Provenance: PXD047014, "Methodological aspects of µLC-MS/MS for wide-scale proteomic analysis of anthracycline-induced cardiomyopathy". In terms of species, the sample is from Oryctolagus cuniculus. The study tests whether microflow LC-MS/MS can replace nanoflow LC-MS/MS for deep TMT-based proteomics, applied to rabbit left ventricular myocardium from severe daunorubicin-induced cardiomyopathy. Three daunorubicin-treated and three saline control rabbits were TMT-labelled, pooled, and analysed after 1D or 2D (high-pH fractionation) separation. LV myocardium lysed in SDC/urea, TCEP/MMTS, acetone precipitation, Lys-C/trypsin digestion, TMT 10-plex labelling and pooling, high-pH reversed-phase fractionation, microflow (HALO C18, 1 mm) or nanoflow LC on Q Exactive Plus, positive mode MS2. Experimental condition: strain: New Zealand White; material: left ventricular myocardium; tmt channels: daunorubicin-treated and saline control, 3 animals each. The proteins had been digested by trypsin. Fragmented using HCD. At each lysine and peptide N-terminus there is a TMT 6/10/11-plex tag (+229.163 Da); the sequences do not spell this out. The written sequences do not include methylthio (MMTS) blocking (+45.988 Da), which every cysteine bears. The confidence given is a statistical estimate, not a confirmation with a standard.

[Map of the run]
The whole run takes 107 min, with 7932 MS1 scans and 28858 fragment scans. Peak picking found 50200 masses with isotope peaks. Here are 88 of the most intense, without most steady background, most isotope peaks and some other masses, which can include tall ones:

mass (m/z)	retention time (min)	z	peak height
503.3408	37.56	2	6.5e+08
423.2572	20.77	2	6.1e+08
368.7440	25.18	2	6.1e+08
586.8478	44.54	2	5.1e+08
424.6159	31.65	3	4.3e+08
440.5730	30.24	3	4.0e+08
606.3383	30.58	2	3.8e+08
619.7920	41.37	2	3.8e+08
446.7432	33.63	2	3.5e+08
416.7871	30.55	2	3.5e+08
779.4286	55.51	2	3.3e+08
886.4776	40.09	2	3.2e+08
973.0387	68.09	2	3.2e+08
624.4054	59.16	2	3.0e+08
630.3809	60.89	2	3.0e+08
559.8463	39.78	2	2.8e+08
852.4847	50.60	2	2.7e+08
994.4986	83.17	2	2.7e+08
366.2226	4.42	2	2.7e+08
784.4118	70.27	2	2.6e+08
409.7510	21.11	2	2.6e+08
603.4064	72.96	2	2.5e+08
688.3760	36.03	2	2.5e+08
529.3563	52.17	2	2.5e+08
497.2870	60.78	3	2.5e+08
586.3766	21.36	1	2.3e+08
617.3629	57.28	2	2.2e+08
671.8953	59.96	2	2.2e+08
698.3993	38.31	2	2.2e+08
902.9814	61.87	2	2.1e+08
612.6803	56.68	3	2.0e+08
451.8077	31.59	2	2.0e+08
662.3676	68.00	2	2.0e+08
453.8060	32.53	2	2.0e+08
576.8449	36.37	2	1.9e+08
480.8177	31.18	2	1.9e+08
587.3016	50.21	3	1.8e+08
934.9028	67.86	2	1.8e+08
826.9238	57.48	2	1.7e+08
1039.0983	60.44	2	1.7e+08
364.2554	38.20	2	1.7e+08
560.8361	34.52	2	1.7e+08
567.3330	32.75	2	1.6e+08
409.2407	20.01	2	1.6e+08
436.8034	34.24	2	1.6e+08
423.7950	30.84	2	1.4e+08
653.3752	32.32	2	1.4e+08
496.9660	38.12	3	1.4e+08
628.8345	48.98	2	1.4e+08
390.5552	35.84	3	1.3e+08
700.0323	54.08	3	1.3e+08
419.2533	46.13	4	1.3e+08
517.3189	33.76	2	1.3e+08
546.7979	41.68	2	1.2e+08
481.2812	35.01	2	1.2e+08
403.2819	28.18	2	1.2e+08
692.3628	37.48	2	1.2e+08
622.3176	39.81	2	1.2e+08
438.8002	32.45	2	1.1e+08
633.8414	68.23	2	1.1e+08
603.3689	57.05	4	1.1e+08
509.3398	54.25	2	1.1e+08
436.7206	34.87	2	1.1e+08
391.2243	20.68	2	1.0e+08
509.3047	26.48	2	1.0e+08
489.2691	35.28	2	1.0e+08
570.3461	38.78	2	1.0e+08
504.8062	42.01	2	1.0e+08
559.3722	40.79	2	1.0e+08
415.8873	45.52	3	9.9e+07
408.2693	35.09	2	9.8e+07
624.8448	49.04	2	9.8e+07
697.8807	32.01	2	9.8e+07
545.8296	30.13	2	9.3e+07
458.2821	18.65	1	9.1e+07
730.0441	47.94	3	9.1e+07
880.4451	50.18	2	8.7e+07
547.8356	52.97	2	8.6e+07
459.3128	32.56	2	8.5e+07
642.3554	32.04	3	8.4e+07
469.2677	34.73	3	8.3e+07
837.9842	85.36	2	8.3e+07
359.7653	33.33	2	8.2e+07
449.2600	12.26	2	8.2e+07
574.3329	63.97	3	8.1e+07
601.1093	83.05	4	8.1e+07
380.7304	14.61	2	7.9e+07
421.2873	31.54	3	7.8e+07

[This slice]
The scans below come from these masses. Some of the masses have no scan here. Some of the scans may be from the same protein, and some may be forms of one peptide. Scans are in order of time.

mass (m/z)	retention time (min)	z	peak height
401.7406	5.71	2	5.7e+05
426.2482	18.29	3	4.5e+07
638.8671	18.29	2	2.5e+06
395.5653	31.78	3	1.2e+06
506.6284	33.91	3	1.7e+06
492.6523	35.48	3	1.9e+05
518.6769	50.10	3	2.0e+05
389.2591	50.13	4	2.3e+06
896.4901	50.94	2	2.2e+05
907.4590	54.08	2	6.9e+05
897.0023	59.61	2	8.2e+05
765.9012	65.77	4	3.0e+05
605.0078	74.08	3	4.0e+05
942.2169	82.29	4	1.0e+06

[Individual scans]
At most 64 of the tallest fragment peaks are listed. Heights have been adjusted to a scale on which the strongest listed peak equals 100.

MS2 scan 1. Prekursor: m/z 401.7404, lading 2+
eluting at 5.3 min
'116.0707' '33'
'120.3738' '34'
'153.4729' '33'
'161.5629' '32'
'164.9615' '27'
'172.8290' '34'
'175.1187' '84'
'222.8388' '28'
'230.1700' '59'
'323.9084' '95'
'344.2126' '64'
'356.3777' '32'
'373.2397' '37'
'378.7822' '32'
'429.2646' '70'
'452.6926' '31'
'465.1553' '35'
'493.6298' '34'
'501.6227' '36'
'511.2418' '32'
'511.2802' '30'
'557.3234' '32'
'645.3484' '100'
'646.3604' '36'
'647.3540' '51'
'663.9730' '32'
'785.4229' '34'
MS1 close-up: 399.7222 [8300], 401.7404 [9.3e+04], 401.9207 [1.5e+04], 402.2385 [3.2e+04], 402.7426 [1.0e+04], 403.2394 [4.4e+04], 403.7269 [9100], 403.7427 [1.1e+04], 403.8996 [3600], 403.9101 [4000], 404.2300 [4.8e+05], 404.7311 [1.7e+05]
Marked peaks: -
Putative peptide: none found

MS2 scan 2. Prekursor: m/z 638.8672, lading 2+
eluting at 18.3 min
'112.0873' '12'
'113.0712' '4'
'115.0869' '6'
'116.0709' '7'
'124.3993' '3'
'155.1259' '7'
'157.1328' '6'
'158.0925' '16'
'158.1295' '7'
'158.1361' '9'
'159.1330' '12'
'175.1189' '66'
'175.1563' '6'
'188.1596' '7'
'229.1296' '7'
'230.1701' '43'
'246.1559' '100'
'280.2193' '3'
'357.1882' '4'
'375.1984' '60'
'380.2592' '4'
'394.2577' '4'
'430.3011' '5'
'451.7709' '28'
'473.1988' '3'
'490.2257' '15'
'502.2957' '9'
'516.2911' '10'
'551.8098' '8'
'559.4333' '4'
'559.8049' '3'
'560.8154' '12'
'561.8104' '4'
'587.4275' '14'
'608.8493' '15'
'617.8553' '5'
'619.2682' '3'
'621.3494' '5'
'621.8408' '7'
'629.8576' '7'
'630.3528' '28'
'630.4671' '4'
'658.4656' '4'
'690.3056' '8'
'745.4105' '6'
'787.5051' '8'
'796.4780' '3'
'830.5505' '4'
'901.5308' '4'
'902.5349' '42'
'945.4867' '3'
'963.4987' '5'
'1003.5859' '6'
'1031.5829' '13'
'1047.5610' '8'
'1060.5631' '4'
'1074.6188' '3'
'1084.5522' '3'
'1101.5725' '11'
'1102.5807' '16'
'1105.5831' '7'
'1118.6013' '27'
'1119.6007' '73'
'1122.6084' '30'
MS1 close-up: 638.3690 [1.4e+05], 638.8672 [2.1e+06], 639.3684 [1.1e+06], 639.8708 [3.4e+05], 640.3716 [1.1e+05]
Marked peaks: y1 +R at 175.1189 | y2 +A at 246.1559 | y3 +E at 375.1984 | y4 +D at 490.2257 | y5 +E at 619.2682 | y6 +A at 690.3056 | b1 +K at 587.4275 | b2 +A at 658.4656 | b3 +E at 787.5051 | b4 +D at 902.5349 | b4^2 at 451.7709 | b5 +E at 1031.5829 | b5^2 at 516.2911 | b6^2 +A at 551.8098 | y1-NH3 at 158.0925 | y2-NH3 at 229.1296 | y3-H2O at 357.1882 | y4-NH3 at 473.1988 | a1 at 559.4333 | a2 at 630.4671 | a5 at 1003.5859 | p-H2O^2 at 629.8576 | p-NH3^2 at 630.3528 | R-NH3 immonium at 112.0873 | tag ion at 230.1701
Putative peptide: KAEDEAR (confidence 0.98)
From: Troponin T, cardiac muscle (TNNT2, P09741)

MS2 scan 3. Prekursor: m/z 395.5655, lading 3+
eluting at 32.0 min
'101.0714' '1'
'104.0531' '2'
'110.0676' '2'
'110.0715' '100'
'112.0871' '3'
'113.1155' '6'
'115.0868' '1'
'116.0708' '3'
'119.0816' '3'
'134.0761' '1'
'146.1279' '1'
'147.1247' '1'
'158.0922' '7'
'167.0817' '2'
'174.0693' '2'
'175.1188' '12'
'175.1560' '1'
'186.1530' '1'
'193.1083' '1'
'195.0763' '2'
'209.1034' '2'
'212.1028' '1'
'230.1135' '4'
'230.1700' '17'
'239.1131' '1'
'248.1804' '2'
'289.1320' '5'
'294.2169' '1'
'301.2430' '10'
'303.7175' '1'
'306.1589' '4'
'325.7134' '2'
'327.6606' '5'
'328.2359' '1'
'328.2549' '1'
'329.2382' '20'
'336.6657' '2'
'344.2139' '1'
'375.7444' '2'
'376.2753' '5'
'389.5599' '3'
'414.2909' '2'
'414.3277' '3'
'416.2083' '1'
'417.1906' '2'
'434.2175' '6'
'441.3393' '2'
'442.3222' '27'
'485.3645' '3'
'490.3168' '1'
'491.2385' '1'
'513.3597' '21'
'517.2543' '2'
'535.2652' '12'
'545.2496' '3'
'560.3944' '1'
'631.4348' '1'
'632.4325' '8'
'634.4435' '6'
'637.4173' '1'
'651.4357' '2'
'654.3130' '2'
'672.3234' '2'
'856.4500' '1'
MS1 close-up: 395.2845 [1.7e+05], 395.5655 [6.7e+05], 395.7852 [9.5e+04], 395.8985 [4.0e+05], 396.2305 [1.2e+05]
Marked peaks: y1 +R at 175.1188 | y2 +M at 306.1589 | y3 +Q at 434.2175 | y4 +T at 535.2652 | y5 +H at 672.3234 | y5^2 at 336.6657 | y7 +LA at 856.4500 | b1 +V at 329.2382 | b2 +L at 442.3222 | b3 +A at 513.3597 | b4^2 +H at 325.7134 | y1-NH3 at 158.0922 | y2-NH3 at 289.1320 | y3-H2O at 416.2083 | y3-NH3 at 417.1906 | y4-H2O at 517.2543 | y5-H2O at 654.3130 | y5-H2O^2 at 327.6606 | a1 at 301.2430 | a2 at 414.3277 | a3 at 485.3645 | p-H2O^3 at 389.5599 | int AH at 209.1034 | int TQ-H2O at 212.1028 | int TQ at 230.1135 | int HT at 239.1131 | Q immonium at 101.0714 | M immonium at 104.0531 | H immonium at 110.0715 | R-NH3 immonium at 112.0871 | tag ion at 230.1700
Putative peptide: VLAHTQMR (confidence 0.99)
From: Large ribosomal subunit protein uL3 (RPL3, G1TL06)

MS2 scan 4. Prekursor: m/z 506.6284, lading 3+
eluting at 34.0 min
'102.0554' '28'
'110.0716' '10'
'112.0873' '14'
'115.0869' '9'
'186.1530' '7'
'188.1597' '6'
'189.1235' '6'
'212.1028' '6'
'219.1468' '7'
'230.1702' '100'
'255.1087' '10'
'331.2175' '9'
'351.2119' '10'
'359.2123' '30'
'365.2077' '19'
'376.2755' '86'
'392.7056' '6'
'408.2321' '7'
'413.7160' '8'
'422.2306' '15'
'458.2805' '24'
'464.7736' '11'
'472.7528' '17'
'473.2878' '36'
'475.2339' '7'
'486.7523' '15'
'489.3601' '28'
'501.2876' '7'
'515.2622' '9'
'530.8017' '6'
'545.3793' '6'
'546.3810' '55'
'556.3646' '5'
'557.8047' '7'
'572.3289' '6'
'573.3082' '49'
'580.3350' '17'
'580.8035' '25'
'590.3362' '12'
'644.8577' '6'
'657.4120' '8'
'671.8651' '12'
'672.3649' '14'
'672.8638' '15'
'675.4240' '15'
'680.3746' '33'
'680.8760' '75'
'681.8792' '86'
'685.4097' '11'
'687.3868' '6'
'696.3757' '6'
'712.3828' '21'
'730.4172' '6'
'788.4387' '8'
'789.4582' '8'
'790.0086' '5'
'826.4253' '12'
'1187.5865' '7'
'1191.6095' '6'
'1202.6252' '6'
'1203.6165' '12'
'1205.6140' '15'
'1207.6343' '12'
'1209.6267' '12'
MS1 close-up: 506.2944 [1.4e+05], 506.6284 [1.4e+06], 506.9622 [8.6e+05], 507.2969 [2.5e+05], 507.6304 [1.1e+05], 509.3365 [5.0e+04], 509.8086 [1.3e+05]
Marked peaks: y1 +K at 376.2755 | y2 +L at 489.3601 | y3 +G at 546.3810 | y4 +E at 675.4240 | y6^2 +RN at 473.2878 | y7^2 +D at 530.8017 | y8^2 +V at 580.3350 | b1 +E at 359.2123 | b2 +V at 458.2805 | b3 +D at 573.3082 | b4^2 +R at 365.2077 | b5^2 +N at 422.2306 | b6^2 +E at 486.7523 | b7^2 +G at 515.2622 | y4-H2O at 657.4120 | y6-NH3^2 at 464.7736 | b4-NH3 at 712.3828 | b5-NH3 at 826.4253 | b5-NH3^2 at 413.7160 | a1 at 331.2175 | E immonium at 102.0554 | R-NH3 immonium at 112.0873 | tag ion at 230.1702
Putative peptide: EVDRNEGLK (confidence 0.99)
From: Ras-related protein Rab-18 (RAB18, G1TFB5)

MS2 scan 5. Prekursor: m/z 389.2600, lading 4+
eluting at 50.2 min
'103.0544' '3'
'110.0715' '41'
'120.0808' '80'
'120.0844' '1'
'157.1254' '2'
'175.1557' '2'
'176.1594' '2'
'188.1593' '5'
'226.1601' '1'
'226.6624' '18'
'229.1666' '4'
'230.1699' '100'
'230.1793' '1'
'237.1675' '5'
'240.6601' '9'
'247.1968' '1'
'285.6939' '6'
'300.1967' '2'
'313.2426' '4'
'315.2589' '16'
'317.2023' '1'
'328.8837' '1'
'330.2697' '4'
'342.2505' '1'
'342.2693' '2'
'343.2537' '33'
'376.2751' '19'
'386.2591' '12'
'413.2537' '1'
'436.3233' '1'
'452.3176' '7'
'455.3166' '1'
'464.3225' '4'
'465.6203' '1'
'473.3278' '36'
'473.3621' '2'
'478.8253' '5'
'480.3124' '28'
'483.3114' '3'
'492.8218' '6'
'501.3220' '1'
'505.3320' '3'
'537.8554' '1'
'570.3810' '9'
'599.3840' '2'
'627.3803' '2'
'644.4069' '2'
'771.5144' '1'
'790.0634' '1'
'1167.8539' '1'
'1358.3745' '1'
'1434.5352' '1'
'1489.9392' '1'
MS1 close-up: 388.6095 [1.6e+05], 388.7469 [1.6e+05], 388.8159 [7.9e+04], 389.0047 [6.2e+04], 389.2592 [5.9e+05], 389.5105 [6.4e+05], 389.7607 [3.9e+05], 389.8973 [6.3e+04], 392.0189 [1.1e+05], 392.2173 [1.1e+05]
Marked peaks: y1 +K at 376.2751 | y2 +P at 473.3278 | y2^2 at 237.1675 | y3 +P at 570.3810 | y3^2 at 285.6939 | y4^2 +K at 464.3225 | y5^2 +F at 537.8554 | b1 +I at 343.2537 | b2 +H at 480.3124 | b2^2 at 240.6601 | b3 +F at 627.3803 | b4^2 +K at 492.8218 | b4^3 at 328.8837 | y2-H2O at 455.3166 | a1 at 315.2589 | a2 at 452.3176 | a3 at 599.3840 | int FK at 505.3320 | H immonium at 110.0715 | F immonium at 120.0808 | tag ion at 230.1699
Putative peptide: IHFKPPK (confidence 0.99)
From: Protein MIX23 (MIX23, A0A5F9D8N9)

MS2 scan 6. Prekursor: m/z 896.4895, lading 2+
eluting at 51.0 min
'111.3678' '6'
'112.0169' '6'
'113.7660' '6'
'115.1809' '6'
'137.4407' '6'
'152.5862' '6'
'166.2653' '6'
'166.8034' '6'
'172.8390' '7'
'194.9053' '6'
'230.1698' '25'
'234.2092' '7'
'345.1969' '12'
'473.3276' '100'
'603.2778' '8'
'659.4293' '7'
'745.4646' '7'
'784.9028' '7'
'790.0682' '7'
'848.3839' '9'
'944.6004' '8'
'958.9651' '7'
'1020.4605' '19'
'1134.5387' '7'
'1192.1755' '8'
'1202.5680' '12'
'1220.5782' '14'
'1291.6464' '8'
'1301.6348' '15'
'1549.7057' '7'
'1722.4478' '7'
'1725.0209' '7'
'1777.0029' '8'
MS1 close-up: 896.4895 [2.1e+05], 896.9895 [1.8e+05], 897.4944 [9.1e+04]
Marked peaks: y2 +PK at 473.3276 | y4 +SV at 659.4293 | y7 +TAL at 944.6004 | b1 +D at 345.1969 | b3 +EE at 603.2778 | b6 +GST at 848.3839 | b8 +TA at 1020.4605 | b10 +LS at 1220.5782 | b10-H2O at 1202.5680 | b11-H2O at 1301.6348 | tag ion at 230.1698
Putative peptide: DEEGSTTALSVPK (confidence 0.99)
From: A-kinase anchoring protein 12 (AKAP12, A0A5F9D6Z9)

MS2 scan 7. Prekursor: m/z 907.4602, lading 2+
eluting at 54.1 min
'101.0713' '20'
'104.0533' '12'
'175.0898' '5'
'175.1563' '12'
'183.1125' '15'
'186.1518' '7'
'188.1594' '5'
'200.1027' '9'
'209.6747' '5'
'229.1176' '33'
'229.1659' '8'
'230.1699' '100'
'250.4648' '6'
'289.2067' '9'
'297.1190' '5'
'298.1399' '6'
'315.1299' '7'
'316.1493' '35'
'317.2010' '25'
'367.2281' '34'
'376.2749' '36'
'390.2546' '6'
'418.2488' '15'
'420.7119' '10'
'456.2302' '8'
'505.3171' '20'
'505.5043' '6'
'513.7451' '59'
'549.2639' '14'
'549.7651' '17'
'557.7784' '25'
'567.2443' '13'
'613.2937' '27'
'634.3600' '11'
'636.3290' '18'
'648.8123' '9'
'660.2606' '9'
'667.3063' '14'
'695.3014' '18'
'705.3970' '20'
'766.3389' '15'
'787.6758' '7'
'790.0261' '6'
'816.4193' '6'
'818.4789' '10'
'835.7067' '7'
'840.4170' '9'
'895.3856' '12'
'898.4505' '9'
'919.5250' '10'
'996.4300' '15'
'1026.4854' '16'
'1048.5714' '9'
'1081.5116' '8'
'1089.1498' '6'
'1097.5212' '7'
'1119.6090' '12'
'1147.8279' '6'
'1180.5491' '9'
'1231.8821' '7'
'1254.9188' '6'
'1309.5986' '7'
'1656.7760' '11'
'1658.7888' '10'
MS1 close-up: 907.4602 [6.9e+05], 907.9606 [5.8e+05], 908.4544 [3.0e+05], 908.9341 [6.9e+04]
Marked peaks: y1 +K at 376.2749 | y2 +E at 505.3171 | y3 +E at 634.3600 | y4 +A at 705.3970 | y5 +L at 818.4789 | y6 +T at 919.5250 | y7 +E at 1048.5714 | y8 +A at 1119.6090 | b1 +S at 317.2010 | b2 +T at 418.2488 | b3 +C at 567.2443 | b4 +Q at 695.3014 | b5 +A at 766.3389 | b6 +E at 895.3856 | b7 +T at 996.4300 | b9 +LA at 1180.5491 | b10 +E at 1309.5986 | a1 at 289.2067 | a2 at 390.2546 | a4 at 667.3063 | p-H2O^2 at 898.4505 | Q immonium at 101.0713 | tag ion at 230.1699
Putative peptide: STCQAETLAEEK (confidence 0.99)
From: A-kinase anchoring protein 12 (AKAP12, A0A5F9D6Z9)

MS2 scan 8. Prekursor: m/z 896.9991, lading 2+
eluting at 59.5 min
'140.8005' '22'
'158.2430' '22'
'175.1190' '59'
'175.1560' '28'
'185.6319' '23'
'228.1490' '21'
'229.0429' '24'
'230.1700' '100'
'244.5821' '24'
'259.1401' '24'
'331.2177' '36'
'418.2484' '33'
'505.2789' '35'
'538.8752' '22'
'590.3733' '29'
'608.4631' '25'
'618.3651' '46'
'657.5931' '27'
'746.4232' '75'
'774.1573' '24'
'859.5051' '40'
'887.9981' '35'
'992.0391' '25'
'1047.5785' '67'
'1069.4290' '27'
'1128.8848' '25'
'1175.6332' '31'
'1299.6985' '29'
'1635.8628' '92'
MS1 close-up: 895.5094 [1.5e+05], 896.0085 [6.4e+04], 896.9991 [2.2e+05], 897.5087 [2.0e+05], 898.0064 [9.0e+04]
Marked peaks: y1 +R at 175.1190 | y11 at 1175.6332 | b1 +T at 331.2177 | b2 +S at 418.2484 | b3 +S at 505.2789 | b4 +L at 618.3651 | b5 +Q at 746.4232 | b6 +I at 859.5051 | b8 +TS at 1047.5785 | y2-NH3 at 259.1401 | a4 at 590.3733 | p-H2O^2 at 887.9981 | tag ion at 230.1700
Putative peptide: TSSLQITSIANATTR (confidence 0.99)
From: Hydroxyacyl-coenzyme A dehydrogenase, mitochondrial (HADH, A0A5F9CYQ8)

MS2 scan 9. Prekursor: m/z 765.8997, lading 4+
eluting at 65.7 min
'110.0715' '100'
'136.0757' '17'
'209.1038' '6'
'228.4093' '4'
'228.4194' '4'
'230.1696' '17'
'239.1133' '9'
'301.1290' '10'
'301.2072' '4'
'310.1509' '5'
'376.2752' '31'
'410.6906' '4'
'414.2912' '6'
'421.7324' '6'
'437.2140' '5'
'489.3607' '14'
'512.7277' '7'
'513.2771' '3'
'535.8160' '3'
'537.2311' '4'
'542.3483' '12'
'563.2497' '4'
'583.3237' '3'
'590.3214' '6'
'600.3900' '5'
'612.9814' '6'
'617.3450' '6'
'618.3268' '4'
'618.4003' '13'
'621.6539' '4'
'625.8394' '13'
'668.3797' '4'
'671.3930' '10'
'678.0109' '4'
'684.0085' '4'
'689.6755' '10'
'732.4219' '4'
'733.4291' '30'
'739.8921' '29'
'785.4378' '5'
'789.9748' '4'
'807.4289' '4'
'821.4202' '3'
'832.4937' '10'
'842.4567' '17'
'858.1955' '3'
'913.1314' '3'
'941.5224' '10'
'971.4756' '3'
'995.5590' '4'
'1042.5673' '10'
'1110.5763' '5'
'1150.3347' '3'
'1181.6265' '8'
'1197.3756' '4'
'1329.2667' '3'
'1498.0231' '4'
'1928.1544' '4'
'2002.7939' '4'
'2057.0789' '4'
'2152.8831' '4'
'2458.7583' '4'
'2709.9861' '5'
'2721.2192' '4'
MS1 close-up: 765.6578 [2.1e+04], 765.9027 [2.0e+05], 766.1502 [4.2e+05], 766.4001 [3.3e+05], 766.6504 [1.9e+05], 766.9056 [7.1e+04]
Marked peaks: y1 +K at 376.2752 | y2 +I at 489.3607 | y3 +E at 618.4003 | y4 +D at 733.4291 | y5 +V at 832.4937 | y6 +Y at 995.5590 | y7 +D at 1110.5763 | y8 +A at 1181.6265 | b1 +A at 301.2072 | b2 +L at 414.2912 | b3 +Q at 542.3483 | b4 +E at 671.3930 | b5 +N at 785.4378 | b6 +G at 842.4567 | b7 +V at 941.5224 | b8 +T at 1042.5673 | b9^2 +H at 590.3214 | b10^2 +A at 625.8394 | b12^2 +ID at 739.8921 | b13^2 +Y at 821.4202 | y3-H2O at 600.3900 | int HA at 209.1038 | int TH at 239.1133 | int YH at 301.1290 | int THA at 310.1509 | int HAID at 437.2140 | H immonium at 110.0715 | Y immonium at 136.0757 | tag ion at 230.1696
Putative peptide: ALQENGVTHAIDYHTADYVDEIK (confidence 0.99)
From: Synaptic vesicle membrane protein VAT-1 homolog (BRCA1, A0A5F9DMG2)

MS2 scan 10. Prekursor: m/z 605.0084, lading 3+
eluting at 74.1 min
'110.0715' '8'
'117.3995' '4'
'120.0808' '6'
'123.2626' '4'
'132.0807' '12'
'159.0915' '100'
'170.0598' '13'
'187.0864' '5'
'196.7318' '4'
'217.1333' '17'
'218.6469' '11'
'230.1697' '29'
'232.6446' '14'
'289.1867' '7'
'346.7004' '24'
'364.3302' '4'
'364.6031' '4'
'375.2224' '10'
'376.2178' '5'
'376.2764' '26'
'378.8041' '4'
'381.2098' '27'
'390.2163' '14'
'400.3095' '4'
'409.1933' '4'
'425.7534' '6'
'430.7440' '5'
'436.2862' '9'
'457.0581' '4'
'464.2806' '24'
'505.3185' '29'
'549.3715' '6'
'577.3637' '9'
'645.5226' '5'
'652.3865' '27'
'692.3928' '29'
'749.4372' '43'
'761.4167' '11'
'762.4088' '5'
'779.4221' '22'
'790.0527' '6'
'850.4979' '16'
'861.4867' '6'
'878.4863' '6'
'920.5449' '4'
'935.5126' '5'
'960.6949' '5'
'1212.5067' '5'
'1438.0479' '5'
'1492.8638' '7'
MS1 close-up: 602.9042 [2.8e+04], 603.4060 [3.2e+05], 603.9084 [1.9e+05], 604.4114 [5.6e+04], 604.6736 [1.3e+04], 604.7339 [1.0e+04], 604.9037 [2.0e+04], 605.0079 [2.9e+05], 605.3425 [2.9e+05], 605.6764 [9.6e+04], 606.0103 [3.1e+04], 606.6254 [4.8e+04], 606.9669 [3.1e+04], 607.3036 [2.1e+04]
Marked peaks: y1 +K at 376.2764 | y2 +E at 505.3185 | y3 +F at 652.3865 | y4 +P at 749.4372 | y4^2 at 375.2224 | y5 +W at 935.5126 | b2 +PH at 464.2806 | b2^2 at 232.6446 | b3 +I at 577.3637 | b3^2 at 289.1867 | b4 +D at 692.3928 | b4^2 at 346.7004 | b5 +S at 779.4221 | b5^2 at 390.2163 | b6 +V at 878.4863 | b5-H2O at 761.4167 | b5-H2O^2 at 381.2098 | b6-H2O^2 at 430.7440 | a2 at 436.2862 | a3 at 549.3715 | a6 at 850.4979 | H immonium at 110.0715 | F immonium at 120.0808 | W immonium at 159.0915 | tag ion at 230.1697
Putative peptide: PHIDSVWPFEK (confidence 0.99)
From: Synaptic vesicle membrane protein VAT-1 homolog (BRCA1, A0A5F9DMG2)

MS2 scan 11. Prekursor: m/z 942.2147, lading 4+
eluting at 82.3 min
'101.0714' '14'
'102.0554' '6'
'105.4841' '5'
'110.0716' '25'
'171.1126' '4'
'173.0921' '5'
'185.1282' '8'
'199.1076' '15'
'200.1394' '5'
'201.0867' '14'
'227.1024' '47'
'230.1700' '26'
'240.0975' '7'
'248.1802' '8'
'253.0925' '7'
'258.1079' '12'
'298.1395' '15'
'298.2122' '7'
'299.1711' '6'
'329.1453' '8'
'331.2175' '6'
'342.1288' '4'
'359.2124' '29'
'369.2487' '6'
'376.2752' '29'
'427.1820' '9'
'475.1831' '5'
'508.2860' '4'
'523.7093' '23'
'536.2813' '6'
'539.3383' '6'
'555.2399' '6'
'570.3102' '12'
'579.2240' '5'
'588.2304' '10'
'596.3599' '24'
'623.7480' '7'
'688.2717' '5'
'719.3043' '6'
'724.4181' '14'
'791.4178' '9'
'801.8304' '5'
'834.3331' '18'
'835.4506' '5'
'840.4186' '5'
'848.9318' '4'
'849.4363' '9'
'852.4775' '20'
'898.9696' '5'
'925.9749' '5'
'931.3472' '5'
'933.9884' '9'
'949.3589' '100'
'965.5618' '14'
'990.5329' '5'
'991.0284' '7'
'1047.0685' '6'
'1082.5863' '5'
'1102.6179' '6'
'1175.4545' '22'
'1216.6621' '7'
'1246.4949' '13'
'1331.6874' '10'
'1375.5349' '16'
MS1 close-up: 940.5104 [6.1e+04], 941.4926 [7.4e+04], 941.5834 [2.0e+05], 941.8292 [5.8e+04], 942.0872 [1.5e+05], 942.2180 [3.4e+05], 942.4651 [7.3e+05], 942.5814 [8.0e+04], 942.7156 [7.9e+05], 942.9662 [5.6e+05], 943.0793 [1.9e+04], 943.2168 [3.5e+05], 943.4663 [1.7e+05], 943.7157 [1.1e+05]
Marked peaks: y1 +K at 376.2752 | y2 +Y at 539.3383 | y3 +G at 596.3599 | y4 +Q at 724.4181 | y5 +Q at 852.4775 | y6 +L at 965.5618 | y7 +H at 1102.6179 | y8 +N at 1216.6621 | y9 +N[Deamidated] at 1331.6874 | y11^2 +HI at 791.4178 | y12^2 +D at 848.9318 | y14^2 +AV at 933.9884 | y15^2 +L at 990.5329 | y16^2 +L at 1047.0685 | y17^2 +A at 1082.5863 | b1 +E at 359.2124 | b3 +PN at 570.3102 | b4 +C at 719.3043 | b5 +D at 834.3331 | b6 +D at 949.3589 | b8 +PE at 1175.4545 | b9 +A at 1246.4949 | b10 +E at 1375.5349 | y5-NH3 at 835.4506 | y12-NH3^2 at 840.4186 | b6-H2O at 931.3472 | a1 at 331.2175 | int VA at 171.1126 | int EA-CO at 173.0921 | int AL at 185.1282 | int PE-CO at 199.1076 | int EA at 201.0867 | int PE at 227.1024 | int EQ-H2O at 240.0975 | int DH at 253.0925 | int EQ at 258.1079 | int PEA at 298.1395 | int ALL at 298.2122 | int QVA at 299.1711 | int AEQ at 329.1453 | int DPE at 342.1288 | int ALLA at 369.2487 | int PEAE at 427.1820 | int PEAEQ at 555.2399 | Q immonium at 101.0714 | E immonium at 102.0554 | H immonium at 110.0716 | tag ion at 230.1700 | y15^2 iso1 at 991.0284
Putative peptide: EPNCDDPEAEQVALLAVDHIN[Deamidated]NHLQQGYK (confidence 0.85); alternatively EPNCDDPEAEQVALLAVDHINN[Deamidated]HLQQGYK (confidence 0.10)
From: a variant or close relative of Alpha-2-HS-glycoprotein (AHSG, P80191)

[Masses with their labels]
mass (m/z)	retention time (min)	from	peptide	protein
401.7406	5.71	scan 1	unknown	-
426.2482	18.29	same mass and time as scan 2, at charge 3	KAEDEAR	TNNT2
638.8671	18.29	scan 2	KAEDEAR	TNNT2
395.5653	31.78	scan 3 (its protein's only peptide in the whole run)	VLAHTQMR	RPL3 (rests on one peptide)
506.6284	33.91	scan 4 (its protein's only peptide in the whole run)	EVDRNEGLK	RAB18 (rests on one peptide)
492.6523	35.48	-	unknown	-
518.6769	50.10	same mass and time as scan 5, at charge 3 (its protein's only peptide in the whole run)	IHFKPPK	MIX23 (rests on one peptide)
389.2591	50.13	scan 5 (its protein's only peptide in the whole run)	IHFKPPK	MIX23 (rests on one peptide)
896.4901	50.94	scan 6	DEEGSTTALSVPK	AKAP12
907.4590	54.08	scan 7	STCQAETLAEEK	AKAP12
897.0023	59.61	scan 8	TSSLQITSIANATTR	HADH
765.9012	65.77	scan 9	ALQENGVTHAIDYHTADYVDEIK	BRCA1
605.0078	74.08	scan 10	PHIDSVWPFEK	BRCA1
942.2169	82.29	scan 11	EPNCDDPEAEQVALLAVDHIN[Deamidated]NHLQQGYK (site uncertain)	a variant or close relative of AHSG

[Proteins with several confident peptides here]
- Scans 6 and 7: 2 peptides of A-kinase anchoring protein 12 (AKAP12, A0A5F9D6Z9). These scans cover residues 1112-1123 and 1619-1631 of its 1740 residues.
- Scans 9 and 10: 2 peptides of Synaptic vesicle membrane protein VAT-1 homolog (BRCA1, A0A5F9DMG2). These scans cover residues 251-273 and 379-389 of its 416 residues.